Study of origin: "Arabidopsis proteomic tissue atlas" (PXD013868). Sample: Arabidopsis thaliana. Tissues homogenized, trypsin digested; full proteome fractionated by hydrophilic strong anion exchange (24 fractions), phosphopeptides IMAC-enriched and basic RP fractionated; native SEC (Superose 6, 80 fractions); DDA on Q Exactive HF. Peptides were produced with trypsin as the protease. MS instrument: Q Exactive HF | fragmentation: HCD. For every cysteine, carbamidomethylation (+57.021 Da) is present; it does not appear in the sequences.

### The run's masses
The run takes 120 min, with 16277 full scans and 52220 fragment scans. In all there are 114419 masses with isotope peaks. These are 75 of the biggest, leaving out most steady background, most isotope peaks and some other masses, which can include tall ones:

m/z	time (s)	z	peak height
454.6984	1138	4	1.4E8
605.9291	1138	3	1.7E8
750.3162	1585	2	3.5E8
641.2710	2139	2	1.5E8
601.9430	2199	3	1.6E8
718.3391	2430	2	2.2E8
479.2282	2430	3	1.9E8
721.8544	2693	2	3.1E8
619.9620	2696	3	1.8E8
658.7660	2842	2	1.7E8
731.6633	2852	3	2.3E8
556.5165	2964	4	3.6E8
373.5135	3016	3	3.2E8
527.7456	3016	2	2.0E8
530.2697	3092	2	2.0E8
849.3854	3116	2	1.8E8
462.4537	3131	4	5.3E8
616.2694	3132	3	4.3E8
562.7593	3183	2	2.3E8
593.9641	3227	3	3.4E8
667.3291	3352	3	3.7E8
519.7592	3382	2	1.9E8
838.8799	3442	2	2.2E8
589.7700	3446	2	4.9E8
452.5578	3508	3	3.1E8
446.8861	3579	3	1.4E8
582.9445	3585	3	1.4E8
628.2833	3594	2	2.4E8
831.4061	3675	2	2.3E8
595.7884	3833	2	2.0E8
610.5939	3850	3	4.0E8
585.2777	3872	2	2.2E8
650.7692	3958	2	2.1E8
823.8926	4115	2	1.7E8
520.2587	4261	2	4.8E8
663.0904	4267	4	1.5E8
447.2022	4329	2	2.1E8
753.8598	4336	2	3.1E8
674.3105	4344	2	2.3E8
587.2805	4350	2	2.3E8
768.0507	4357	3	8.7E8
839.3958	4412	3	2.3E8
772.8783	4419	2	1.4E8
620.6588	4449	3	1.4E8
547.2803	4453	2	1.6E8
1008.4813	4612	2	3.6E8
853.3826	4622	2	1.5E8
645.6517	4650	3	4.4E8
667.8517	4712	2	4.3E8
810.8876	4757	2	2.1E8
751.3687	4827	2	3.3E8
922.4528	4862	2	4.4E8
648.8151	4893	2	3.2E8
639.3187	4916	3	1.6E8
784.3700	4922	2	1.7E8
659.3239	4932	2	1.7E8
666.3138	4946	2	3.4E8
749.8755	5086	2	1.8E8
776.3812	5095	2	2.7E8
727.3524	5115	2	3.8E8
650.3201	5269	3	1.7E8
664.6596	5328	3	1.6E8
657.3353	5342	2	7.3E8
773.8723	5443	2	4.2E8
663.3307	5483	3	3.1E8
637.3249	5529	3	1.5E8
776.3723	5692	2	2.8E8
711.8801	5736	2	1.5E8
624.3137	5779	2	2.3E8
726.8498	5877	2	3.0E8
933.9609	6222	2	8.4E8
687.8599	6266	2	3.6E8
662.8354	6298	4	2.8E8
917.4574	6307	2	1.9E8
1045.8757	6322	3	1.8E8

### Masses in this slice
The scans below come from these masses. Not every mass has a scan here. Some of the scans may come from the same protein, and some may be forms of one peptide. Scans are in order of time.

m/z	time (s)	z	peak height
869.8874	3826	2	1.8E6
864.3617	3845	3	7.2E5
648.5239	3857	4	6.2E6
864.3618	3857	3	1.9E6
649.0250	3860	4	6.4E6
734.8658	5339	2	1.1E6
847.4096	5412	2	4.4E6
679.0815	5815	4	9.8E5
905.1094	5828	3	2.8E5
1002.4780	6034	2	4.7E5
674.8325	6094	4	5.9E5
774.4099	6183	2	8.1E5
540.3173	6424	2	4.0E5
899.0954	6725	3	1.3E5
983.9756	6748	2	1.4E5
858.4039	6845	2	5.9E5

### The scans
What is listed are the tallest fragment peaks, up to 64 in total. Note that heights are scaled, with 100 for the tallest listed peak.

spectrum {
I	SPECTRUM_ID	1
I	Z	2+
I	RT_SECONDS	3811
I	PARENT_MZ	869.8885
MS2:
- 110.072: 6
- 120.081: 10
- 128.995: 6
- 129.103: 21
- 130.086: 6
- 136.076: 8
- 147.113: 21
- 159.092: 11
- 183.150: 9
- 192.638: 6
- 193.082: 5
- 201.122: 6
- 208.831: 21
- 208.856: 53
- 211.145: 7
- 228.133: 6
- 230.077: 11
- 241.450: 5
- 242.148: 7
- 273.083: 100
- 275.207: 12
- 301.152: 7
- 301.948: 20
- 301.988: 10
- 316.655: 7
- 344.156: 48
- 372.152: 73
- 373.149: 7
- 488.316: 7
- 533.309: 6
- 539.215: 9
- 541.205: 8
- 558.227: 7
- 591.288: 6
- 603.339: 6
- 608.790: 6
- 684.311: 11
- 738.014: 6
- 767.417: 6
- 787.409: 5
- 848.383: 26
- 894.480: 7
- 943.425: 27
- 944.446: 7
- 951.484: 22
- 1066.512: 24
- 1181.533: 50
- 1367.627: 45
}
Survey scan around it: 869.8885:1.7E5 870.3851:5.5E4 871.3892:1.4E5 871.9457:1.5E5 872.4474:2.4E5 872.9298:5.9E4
Best candidate: (carb)-GGDVWDDGGAYDNVKK
Confidence: probable
Explained peaks: 129.103 (y1-H2O), 130.086 (y1-NH3), 136.076 (imm Y), 147.113 (y1), 159.092 (imm W), 230.077 (int. DN), 273.083 (b3), 275.207 (y2), 344.156 (a4), 372.152 (b4), 488.316 (y4), 558.227 (b5), 603.339 (y5), 684.311 (y12 2+), 894.480 (y8), 951.484 (y9), 1066.512 (y10), 1181.533 (y11), 1367.627 (y12)

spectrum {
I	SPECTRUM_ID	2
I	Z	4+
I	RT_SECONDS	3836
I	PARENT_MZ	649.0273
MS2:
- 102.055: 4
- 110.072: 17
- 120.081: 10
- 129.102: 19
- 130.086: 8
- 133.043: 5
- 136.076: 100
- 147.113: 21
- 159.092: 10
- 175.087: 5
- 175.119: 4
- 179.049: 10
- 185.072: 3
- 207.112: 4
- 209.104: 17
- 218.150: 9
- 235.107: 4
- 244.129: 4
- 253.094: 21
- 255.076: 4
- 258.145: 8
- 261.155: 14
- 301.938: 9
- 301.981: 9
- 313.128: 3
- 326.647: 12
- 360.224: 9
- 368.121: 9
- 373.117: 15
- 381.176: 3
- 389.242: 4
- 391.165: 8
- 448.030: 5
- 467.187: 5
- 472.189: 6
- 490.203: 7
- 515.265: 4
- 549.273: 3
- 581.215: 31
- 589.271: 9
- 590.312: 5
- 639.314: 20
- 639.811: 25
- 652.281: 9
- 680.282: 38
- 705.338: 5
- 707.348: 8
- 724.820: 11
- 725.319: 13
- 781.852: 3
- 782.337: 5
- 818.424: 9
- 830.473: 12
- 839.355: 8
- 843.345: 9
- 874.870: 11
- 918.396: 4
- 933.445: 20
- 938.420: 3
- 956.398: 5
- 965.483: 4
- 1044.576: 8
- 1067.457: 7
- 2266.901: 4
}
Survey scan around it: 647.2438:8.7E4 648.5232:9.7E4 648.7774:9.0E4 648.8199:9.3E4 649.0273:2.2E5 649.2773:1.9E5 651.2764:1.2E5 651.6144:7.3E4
Best candidate: AHPDCVYADNPFHECASACLEK via the M+2 peak
Confidence: secure
Explained peaks: 102.055 (imm E), 110.072 (imm H), 120.081 (imm F), 129.102 (y1-H2O), 130.086 (y1-NH3), 133.043 (imm C(cam)), 136.076 (imm Y), 147.113 (y1), 207.112 (int. YA-CO), 209.104 (b2), 235.107 (int. YA), 258.145 (y2-H2O), 373.117 (int. PDC), 381.176 (y7-NH3 2+), 389.242 (y3), 472.189 (int. PDCV), 549.273 (y4), 581.215 (b5), 680.282 (b6), 707.348 (y6), 724.820 (y12 2+), 725.319 (y12 2+ 13C), 781.852 (y13 2+), 839.355 (y14 2+), 843.345 (b7), 874.870 (y15 2+), 938.420 (y8), 956.398 (y16 2+), 1067.457 (y9)

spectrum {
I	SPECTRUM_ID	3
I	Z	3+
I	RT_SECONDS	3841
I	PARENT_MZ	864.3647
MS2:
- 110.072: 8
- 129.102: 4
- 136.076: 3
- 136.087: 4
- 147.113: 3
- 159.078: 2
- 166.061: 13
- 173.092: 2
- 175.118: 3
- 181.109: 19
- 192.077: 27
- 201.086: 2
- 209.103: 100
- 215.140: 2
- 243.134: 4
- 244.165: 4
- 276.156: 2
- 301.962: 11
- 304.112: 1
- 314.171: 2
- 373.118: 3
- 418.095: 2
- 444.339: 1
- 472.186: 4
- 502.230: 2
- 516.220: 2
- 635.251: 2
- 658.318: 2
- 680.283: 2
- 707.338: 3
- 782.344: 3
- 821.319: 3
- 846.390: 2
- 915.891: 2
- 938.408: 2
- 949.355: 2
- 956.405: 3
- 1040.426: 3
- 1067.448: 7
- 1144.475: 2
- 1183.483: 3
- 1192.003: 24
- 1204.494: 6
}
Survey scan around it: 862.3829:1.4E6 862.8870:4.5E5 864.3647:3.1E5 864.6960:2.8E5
Best candidate: AHPDCVYADNPFHECASACLEK
Confidence: probable
Explained peaks: 110.072 (imm H), 129.102 (y1-H2O), 136.076 (imm Y), 147.113 (y1), 159.078 (int. AS), 181.109 (a2), 209.103 (b2), 215.140 (int. LE-CO), 243.134 (int. LE), 276.156 (y2), 373.118 (int. PDC), 472.186 (int. PDCV), 635.251 (int. PDCVY), 680.283 (b6), 707.338 (y6), 938.408 (y8), 956.405 (y16 2+), 1067.448 (y9), 1183.483 (y20-NH3 2+), 1192.003 (y20 2+)

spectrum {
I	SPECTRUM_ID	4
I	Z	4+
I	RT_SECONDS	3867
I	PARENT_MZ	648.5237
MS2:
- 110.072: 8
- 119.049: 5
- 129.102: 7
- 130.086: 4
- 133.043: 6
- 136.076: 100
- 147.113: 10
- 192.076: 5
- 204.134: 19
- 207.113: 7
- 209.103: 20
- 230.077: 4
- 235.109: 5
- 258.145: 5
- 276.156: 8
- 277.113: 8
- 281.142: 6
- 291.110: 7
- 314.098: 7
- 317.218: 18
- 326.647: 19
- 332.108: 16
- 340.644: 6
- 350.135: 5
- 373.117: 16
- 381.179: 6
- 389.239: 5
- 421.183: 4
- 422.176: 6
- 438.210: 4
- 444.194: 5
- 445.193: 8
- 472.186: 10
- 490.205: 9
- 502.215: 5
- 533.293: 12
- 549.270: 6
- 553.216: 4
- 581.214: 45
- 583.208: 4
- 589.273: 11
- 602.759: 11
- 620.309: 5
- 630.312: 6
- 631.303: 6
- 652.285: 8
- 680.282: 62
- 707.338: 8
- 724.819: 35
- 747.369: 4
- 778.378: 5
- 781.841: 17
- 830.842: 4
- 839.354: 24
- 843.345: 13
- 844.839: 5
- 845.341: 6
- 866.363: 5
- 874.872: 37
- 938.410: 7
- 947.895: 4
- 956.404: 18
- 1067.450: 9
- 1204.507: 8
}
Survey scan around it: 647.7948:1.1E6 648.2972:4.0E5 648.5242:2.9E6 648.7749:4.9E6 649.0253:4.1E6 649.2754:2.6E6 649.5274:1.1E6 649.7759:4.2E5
Same neutral mass as scan 3, in a different charge state and at about the same time. The peaks in common include that scan's b2, b6, y1, y2, y6, y8, y9 and y16 2+.
Best candidate: AHPDCVYADNPFHECASACLEK
Confidence: secure
Explained peaks: 110.072 (imm H), 129.102 (y1-H2O), 130.086 (y1-NH3), 133.043 (imm C(cam)), 136.076 (imm Y), 147.113 (y1), 207.113 (int. YA-CO), 209.103 (b2), 230.077 (int. DN), 235.109 (int. YA), 258.145 (y2-H2O), 276.156 (y2), 291.110 (b5 2+), 340.644 (b6 2+), 350.135 (int. YAD), 373.117 (int. PDC), 381.179 (y7-NH3 2+), 389.239 (y3), 421.183 (b4), 422.176 (b7 2+), 472.186 (int. PDCV), 549.270 (y4), 553.216 (a5), 581.214 (b5), 602.759 (y10 2+), 620.309 (y5), 652.285 (a6), 680.282 (b6), 707.338 (y6), 724.819 (y12 2+), 778.378 (y7), 781.841 (y13 2+), 830.842 (y14-NH3 2+), 839.354 (y14 2+), 843.345 (b7), 866.363 (y15-NH3 2+), 874.872 (y15 2+), 938.410 (y8), 947.895 (y16-NH3 2+), 956.404 (y16 2+), 1067.450 (y9), 1204.507 (y10)

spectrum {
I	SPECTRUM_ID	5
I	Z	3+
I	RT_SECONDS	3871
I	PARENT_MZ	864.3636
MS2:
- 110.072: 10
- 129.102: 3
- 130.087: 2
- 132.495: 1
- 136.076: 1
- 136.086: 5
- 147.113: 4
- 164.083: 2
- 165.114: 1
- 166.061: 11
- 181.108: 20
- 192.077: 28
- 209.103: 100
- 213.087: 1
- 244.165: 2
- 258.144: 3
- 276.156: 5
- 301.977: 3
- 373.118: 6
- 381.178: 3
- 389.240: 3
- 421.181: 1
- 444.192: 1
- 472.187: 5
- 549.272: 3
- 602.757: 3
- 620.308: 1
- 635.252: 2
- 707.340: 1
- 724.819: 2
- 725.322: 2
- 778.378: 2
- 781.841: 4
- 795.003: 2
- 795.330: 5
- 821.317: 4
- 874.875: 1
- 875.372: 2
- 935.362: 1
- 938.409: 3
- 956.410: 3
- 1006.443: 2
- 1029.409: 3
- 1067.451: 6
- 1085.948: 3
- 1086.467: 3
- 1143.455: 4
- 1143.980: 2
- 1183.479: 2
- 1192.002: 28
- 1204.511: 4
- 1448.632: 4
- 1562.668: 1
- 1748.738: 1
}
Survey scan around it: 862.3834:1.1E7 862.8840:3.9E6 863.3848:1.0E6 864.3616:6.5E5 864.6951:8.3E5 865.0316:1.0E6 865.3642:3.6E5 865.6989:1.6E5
Same neutral mass as scan 4, at another charge and at about the same time. Shared peaks include scan 4's y8, y9, y10, y10 2+, y12 2+, y13 2+, y15 2+ and y16 2+.
Best candidate: AHPDCVYADNPFHECASACLEK
Confidence: secure
Explained peaks: 110.072 (imm H), 129.102 (y1-H2O), 130.087 (y1-NH3), 136.076 (imm Y), 147.113 (y1), 181.108 (a2), 209.103 (b2), 213.087 (int. PD), 258.144 (y2-H2O), 276.156 (y2), 373.118 (int. PDC), 381.178 (y7-NH3 2+), 389.240 (y3), 421.181 (b4), 472.187 (int. PDCV), 549.272 (y4), 602.757 (y10 2+), 620.308 (y5), 635.252 (int. PDCVY), 707.340 (y6), 724.819 (y12 2+), 725.322 (y12 2+ 13C), 778.378 (y7), 781.841 (y13 2+), 795.003 (y20 3+), 874.875 (y15 2+), 875.372 (y15 2+ 13C), 938.409 (y8), 956.410 (y16 2+), 1029.409 (b9), 1067.451 (y9), 1085.948 (y18 2+), 1143.455 (b10), 1183.479 (y20-NH3 2+), 1192.002 (y20 2+), 1204.511 (y10), 1448.632 (y12), 1562.668 (y13), 1748.738 (y15)

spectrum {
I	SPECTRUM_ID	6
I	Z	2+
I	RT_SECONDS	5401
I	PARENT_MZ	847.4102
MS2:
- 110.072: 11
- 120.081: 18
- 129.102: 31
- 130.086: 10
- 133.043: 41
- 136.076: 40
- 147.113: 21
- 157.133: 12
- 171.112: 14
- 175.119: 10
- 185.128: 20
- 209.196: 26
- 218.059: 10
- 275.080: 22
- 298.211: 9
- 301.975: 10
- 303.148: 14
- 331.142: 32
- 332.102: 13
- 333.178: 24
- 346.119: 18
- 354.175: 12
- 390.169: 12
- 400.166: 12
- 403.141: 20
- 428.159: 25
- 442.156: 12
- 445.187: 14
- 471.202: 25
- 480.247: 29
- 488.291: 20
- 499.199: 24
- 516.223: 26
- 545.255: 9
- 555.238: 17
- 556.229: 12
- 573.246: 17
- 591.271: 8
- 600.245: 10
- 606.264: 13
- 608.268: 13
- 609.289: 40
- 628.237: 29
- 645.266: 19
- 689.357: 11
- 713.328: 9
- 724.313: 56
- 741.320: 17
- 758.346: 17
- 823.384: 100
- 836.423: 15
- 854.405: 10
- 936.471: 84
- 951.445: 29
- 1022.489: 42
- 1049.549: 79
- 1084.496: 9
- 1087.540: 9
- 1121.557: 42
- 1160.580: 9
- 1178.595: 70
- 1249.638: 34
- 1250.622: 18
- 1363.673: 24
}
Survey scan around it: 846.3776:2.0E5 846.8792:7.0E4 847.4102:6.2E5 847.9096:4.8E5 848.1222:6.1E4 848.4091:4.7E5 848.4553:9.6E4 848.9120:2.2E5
Best candidate: LGCNAELIVDEFGEK
Confidence: secure
Explained peaks: 120.081 (imm F), 129.102 (y1-H2O), 130.086 (y1-NH3), 133.043 (imm C(cam)), 147.113 (y1), 171.112 (b2), 218.059 (int. GC), 275.080 (int. CN), 303.148 (a3), 331.142 (b3), 332.102 (int. GCN), 333.178 (y3), 346.119 (int. CNA), 403.141 (int. GCNA), 428.159 (b4-NH3), 445.187 (b4), 480.247 (y4), 499.199 (b5-NH3), 516.223 (b5), 591.271 (y5-H2O), 609.289 (y5), 628.237 (b6-NH3), 645.266 (b6), 724.313 (y6), 741.320 (b7-NH3), 758.346 (b7), 823.384 (y7), 854.405 (b8-NH3), 936.471 (y8), 1049.549 (y9), 1160.580 (y10-H2O), 1178.595 (y10), 1249.638 (y11), 1363.673 (y12)

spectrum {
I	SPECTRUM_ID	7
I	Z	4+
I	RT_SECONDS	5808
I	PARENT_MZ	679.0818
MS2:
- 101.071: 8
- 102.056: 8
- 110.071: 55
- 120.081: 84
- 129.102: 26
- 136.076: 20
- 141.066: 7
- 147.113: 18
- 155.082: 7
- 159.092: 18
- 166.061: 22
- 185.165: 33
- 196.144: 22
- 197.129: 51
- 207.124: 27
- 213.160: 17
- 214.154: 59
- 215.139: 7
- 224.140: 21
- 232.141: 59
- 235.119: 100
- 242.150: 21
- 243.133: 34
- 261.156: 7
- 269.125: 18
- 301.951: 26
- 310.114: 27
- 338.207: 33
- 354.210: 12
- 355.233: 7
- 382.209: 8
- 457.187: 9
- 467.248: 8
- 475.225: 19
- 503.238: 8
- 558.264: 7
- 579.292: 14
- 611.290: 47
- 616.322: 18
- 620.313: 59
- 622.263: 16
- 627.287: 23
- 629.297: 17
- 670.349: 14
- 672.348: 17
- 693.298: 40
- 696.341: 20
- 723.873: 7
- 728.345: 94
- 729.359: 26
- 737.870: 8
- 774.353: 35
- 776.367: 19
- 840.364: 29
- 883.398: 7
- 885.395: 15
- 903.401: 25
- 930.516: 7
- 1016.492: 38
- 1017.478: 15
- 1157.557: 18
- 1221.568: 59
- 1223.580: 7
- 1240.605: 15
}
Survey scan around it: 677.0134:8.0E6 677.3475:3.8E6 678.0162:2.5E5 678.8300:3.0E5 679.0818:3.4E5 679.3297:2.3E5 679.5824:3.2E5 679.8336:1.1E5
Best candidate: QLLEFGLFHGDPHPGNIFAM(ox)QDGR via the M+1 peak
Confidence: probable
Explained peaks: 101.071 (a1), 102.056 (imm E), 110.071 (imm H), 120.081 (imm F), 155.082 (int. PG), 207.124 (int. PH-CO), 214.154 (a2), 215.139 (int. LE-CO), 224.140 (b2-H2O), 232.141 (y2), 235.119 (int. PH), 242.150 (b2), 243.133 (int. LE), 269.125 (int. PGN), 310.114 (int. HGD), 338.207 (b3-NH3), 355.233 (b3), 382.209 (int. PGNI), 467.248 (b4-NH3), 475.225 (y4), 503.238 (int. PHPGN), 558.264 (y5-CH4SO), 579.292 (y11-CH4SO 2+), 611.290 (y11 2+), 616.322 (int. PHPGNI), 620.313 (b11-H2O 2+), 622.263 (y5), 629.297 (y6-CH4SO), 670.349 (b6-H2O), 693.298 (y6), 696.341 (y13-CH4SO 2+), 728.345 (y13 2+), 737.870 (b13-NH3 2+), 776.367 (y7-CH4SO), 840.364 (y7), 930.516 (b8-H2O), 1221.568 (y11), 1240.605 (b11-NH3)

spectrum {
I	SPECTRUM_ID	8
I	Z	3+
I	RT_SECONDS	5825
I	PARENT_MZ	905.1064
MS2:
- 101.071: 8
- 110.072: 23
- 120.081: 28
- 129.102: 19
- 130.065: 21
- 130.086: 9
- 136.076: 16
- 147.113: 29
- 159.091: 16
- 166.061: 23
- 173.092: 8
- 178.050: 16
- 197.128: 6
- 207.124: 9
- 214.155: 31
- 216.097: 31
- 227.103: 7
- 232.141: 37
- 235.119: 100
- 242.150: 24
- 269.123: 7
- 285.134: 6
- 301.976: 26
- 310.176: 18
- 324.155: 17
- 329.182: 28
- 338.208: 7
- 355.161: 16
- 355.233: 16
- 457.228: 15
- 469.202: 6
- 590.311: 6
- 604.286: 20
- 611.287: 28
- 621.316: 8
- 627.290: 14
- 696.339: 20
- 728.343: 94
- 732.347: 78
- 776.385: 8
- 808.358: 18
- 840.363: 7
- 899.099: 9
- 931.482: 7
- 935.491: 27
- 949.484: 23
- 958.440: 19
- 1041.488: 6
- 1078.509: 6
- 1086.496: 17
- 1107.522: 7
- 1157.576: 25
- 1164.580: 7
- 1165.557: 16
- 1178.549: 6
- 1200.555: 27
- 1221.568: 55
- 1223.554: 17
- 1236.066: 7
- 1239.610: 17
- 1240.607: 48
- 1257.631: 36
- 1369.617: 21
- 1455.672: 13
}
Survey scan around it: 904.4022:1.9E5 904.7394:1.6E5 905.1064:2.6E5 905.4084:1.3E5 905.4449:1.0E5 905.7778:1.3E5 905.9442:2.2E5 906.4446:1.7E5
Best candidate: QLLEFGLFHGDPHPGNIFAM(ox)QDGR via the M+1 peak
Confidence: probable
Explained peaks: 101.071 (a1), 110.072 (imm H), 120.081 (imm F), 214.155 (a2), 232.141 (y2), 242.150 (b2), 269.123 (int. PGN), 338.208 (b3-NH3), 355.233 (b3), 611.287 (y11 2+), 696.339 (y13-CH4SO 2+), 728.343 (y13 2+), 840.363 (y7), 899.099 (parent-NH3 3+), 1041.488 (y19 2+), 1157.576 (y11-CH4SO), 1221.568 (y11), 1239.610 (b11-H2O), 1240.607 (b11-NH3), 1257.631 (b11), 1455.672 (y13)

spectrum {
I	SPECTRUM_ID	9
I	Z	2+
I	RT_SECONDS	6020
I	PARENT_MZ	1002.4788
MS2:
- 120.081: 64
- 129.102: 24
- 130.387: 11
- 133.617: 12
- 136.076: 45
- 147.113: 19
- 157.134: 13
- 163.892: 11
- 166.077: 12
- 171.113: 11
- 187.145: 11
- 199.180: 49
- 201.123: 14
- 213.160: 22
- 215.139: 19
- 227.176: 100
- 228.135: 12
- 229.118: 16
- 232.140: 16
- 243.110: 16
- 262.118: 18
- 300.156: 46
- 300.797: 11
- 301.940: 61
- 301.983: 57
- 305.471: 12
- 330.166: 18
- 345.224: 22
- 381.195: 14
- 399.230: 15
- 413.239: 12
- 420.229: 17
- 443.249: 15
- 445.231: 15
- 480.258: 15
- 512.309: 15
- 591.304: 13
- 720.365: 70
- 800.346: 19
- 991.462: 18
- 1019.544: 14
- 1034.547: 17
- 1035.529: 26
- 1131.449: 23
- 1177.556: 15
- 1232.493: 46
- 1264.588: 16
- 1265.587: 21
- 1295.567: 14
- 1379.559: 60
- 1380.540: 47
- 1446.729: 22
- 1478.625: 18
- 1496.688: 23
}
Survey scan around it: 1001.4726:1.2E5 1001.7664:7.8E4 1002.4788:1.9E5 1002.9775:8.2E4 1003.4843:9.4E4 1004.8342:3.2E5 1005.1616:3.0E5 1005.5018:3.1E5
Best candidate: ILLGEVFTTDDYGCCLK
Confidence: secure
Explained peaks: 120.081 (imm F), 129.102 (y1-H2O), 136.076 (imm Y), 147.113 (y1), 199.180 (a2), 227.176 (b2), 300.156 (int. LGE), 413.239 (int. LLGE), 420.229 (y3), 800.346 (y6), 1131.449 (y9), 1232.493 (y10), 1379.559 (y11), 1478.625 (y12)

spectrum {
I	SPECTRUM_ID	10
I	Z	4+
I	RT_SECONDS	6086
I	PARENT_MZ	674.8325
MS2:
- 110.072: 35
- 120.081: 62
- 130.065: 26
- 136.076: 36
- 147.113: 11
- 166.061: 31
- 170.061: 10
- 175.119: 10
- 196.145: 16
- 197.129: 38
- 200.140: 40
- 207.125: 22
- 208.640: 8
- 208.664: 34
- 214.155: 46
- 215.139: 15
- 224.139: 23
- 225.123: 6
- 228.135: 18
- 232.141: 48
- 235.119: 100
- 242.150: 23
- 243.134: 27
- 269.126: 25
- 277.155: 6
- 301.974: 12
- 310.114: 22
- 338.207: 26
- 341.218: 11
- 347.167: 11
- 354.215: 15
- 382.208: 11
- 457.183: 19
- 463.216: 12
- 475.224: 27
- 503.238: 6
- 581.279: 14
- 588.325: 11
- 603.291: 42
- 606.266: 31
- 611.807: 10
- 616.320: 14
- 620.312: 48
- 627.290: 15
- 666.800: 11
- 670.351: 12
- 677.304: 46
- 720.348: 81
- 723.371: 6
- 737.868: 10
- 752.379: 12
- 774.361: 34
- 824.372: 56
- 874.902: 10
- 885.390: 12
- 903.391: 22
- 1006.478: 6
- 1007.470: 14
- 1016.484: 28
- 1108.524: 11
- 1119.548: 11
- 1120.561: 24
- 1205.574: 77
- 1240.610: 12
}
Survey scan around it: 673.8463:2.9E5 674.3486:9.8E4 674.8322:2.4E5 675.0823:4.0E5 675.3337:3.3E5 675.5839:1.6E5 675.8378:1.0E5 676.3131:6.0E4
Best candidate: QLLEFGLFHGDPHPGNIFAMQDGR
Confidence: secure
Explained peaks: 110.072 (imm H), 120.081 (imm F), 175.119 (y1), 200.140 (int. NI-CO), 207.125 (int. PH-CO), 214.155 (a2), 215.139 (int. LE-CO), 224.139 (b2-H2O), 225.123 (b2-NH3), 228.135 (int. NI), 232.141 (y2), 235.119 (int. PH), 242.150 (b2), 243.134 (int. LE), 269.126 (int. PGN), 310.114 (int. HGD), 338.207 (b3-NH3), 347.167 (y3), 382.208 (int. PGNI), 457.183 (int. FHGD), 475.224 (y4), 503.238 (int. PHPGN), 603.291 (y11 2+), 606.266 (y5), 616.320 (int. PHPGNI), 620.312 (b11-H2O 2+), 670.351 (b6-H2O), 677.304 (y6), 720.348 (y13 2+), 824.372 (y7), 874.902 (y16 2+), 1108.524 (y10), 1205.574 (y11), 1240.610 (b11-NH3)

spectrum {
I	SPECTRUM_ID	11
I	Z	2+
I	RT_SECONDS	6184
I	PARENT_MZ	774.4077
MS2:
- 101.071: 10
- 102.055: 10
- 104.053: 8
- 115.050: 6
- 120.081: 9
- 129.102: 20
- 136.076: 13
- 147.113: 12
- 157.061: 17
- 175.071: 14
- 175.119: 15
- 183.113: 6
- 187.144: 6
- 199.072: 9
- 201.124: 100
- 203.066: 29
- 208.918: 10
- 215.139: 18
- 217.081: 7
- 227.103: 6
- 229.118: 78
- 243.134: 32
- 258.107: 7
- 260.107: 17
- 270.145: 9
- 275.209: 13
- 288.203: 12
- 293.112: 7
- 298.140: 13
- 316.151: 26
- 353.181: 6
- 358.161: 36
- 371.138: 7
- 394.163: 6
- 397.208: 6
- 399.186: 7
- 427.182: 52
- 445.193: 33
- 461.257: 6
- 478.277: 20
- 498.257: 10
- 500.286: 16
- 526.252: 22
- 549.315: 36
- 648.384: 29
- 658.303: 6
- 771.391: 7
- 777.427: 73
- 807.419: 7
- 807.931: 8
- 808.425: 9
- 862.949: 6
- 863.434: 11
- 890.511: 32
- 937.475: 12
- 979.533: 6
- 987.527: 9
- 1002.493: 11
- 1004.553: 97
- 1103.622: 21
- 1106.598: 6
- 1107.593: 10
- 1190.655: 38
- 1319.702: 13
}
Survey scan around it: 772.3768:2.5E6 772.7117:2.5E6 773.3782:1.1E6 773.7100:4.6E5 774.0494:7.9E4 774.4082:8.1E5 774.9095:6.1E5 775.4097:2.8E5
Best candidate: DLESVNIEVAW(kyn)LR
Confidence: probable
Explained peaks: 102.055 (imm E), 175.119 (y1), 199.072 (int. ES-H2O), 201.124 (a2), 215.139 (int. LE-CO), 217.081 (int. ES), 229.118 (b2), 243.134 (int. LE), 288.203 (y2), 298.140 (int. ESV-H2O), 316.151 (int. ESV), 358.161 (b3), 427.182 (b4-H2O), 445.193 (b4), 478.277 (y3), 526.252 (b5-H2O), 549.315 (y4), 648.384 (y5), 658.303 (b6), 771.391 (b7), 777.427 (y6), 890.511 (y7), 987.527 (y8-NH3), 1004.553 (y8), 1103.622 (y9), 1190.655 (y10), 1319.702 (y11)

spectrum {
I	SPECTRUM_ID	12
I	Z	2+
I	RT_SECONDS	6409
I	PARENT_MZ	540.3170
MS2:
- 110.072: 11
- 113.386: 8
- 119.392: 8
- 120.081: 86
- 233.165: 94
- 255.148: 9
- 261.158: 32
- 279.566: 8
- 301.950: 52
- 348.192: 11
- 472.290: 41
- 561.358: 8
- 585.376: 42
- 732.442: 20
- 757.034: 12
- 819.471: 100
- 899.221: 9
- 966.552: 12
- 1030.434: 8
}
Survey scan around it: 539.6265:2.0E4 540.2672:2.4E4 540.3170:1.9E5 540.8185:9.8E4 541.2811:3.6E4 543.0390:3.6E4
Best candidate: LFSFLSLPR
Confidence: secure
Explained peaks: 120.081 (imm F), 233.165 (a2), 255.148 (y2-NH3), 261.158 (b2), 348.192 (b3), 472.290 (y4), 585.376 (y5), 732.442 (y6), 819.471 (y7), 966.552 (y8)

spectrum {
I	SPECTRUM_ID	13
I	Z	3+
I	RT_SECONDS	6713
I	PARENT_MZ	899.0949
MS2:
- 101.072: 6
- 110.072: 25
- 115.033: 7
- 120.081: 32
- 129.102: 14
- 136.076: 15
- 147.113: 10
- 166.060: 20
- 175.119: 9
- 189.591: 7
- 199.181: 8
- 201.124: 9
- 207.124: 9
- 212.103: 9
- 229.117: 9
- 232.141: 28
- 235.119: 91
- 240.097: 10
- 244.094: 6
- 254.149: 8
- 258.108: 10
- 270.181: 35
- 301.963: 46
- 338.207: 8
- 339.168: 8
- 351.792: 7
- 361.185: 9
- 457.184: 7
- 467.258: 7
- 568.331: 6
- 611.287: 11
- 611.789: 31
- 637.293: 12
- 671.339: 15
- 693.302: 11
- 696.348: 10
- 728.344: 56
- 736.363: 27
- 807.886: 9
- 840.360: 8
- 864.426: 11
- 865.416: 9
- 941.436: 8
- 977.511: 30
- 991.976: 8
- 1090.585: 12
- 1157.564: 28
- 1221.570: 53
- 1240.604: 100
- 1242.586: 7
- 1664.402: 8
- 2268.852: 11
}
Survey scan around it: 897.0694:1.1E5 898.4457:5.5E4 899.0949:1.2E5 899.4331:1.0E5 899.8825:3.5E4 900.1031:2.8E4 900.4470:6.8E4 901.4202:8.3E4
Best candidate: (pyro)-QLLEFGLFHGDPHPGNIFAM(ox)QDGR
Confidence: probable
Explained peaks: 101.072 (imm Q), 110.072 (imm H), 120.081 (imm F), 175.119 (y1), 207.124 (int. PH-CO), 232.141 (y2), 235.119 (int. PH), 244.094 (int. QD), 338.207 (b3), 457.184 (int. FHGD), 611.287 (y11 2+), 671.339 (b6), 693.302 (y6), 696.348 (y13-CH4SO 2+), 728.344 (y13 2+), 840.360 (y7), 1157.564 (y11-CH4SO), 1221.570 (y11), 1240.604 (b11)

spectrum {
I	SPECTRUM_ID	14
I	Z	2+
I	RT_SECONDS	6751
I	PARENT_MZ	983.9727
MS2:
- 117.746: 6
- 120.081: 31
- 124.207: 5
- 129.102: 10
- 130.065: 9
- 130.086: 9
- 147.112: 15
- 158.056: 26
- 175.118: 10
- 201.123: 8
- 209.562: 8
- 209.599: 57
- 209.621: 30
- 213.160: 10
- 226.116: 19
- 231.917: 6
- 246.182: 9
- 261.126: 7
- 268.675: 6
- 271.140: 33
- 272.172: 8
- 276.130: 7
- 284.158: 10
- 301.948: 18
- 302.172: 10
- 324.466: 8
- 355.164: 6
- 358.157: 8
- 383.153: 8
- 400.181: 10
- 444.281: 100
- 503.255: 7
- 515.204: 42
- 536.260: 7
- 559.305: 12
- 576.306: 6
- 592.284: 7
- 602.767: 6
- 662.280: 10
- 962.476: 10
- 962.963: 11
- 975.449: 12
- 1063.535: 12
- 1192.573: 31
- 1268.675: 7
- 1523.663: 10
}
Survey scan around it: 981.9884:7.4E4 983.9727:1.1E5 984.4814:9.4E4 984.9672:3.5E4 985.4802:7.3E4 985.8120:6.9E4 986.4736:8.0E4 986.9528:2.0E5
Best candidate: (carb)-NIEDFLENFKDDPTVK
Confidence: probable
Explained peaks: 120.081 (imm F), 129.102 (y1-H2O), 130.086 (y1-NH3), 147.112 (y1), 158.056 (b1), 201.123 (int. TV), 246.182 (y2), 271.140 (b2), 358.157 (int. IED), 383.153 (b3-NH3), 400.181 (b3), 444.281 (y4), 515.204 (b4), 559.305 (y5), 662.280 (b5), 975.449 (parent-NH3 2+), 1063.535 (y9), 1192.573 (y10), 1523.663 (b12)

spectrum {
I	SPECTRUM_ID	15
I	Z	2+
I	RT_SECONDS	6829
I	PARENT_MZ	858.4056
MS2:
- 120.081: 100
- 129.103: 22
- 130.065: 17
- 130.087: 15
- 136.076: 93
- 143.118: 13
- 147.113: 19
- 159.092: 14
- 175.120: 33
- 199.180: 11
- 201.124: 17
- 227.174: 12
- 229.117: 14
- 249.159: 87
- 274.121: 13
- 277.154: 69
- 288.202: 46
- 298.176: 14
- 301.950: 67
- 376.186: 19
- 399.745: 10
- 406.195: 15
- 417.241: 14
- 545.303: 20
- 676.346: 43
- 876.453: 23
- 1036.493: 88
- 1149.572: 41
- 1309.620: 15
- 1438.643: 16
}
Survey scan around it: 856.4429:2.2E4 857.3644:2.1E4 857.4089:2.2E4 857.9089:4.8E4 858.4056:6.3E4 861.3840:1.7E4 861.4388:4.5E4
Best candidate: YLECLCSLMQELR via the M+1 peak
Confidence: secure
Explained peaks: 136.076 (imm Y), 175.120 (y1), 201.124 (int. SL), 249.159 (a2), 274.121 (int. CL), 277.154 (b2), 288.202 (y2), 406.195 (b3), 417.241 (y3), 545.303 (y4), 676.346 (y5), 876.453 (y7), 1036.493 (y8), 1149.572 (y9), 1309.620 (y10), 1438.643 (y11)

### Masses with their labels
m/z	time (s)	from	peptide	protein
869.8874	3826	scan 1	(carb)-GGDVWDDGGAYDNVKK	JAL35
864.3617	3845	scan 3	AHPDCVYADNPFHECASACLEK	Phospholipase-like protein (PEARLI 4) family protein (A0A5S9XYT3)
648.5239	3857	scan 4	AHPDCVYADNPFHECASACLEK	Phospholipase-like protein (PEARLI 4) family protein (A0A5S9XYT3)
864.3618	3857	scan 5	AHPDCVYADNPFHECASACLEK	Phospholipase-like protein (PEARLI 4) family protein (A0A5S9XYT3)
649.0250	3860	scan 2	AHPDCVYADNPFHECASACLEK via the M+2 peak	Phospholipase-like protein (PEARLI 4) family protein (A0A5S9XYT3)
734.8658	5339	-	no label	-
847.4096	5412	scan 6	LGCNAELIVDEFGEK	ABC1K1
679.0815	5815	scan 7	QLLEFGLFHGDPHPGNIFAM(ox)QDGR via the M+1 peak	ABC1K1
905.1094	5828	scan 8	QLLEFGLFHGDPHPGNIFAM(ox)QDGR via the M+1 peak	ABC1K1
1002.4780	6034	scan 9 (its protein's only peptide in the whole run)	ILLGEVFTTDDYGCCLK	PHYC (rests on one peptide)
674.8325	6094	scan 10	QLLEFGLFHGDPHPGNIFAMQDGR	ABC1K1
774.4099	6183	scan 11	DLESVNIEVAW(kyn)LR	Phospholipase-like protein (PEARLI 4) family protein (A0A5S9XYT3)
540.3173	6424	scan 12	LFSFLSLPR	Phospholipase-like protein (PEARLI 4) family protein (A0A5S9XYT3)
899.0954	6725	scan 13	(pyro)-QLLEFGLFHGDPHPGNIFAM(ox)QDGR	ABC1K1
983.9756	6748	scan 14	(carb)-NIEDFLENFKDDPTVK	ABC1K1
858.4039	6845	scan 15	YLECLCSLMQELR via the M+1 peak	Phospholipase-like protein (PEARLI 4) family protein (A0A5S9XYT3)

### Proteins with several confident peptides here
- Scans 2, 3, 4, 5, 11, 12 and 15: 4 peptides of Phospholipase-like protein (PEARLI 4) family protein (At4g35110, A0A5S9XYT3). These scans cover residues 22-43, 183-191, 267-279 and 300-312 of its 401 residues.
- Scans 6, 7, 8, 10, 13 and 14: 3 peptides of Protein ACTIVITY OF BC1 COMPLEX KINASE 1, chloroplastic (ABC1K1, Q8RWG1). These scans cover residues 297-311, 324-339 and 390-413 of its 682 residues.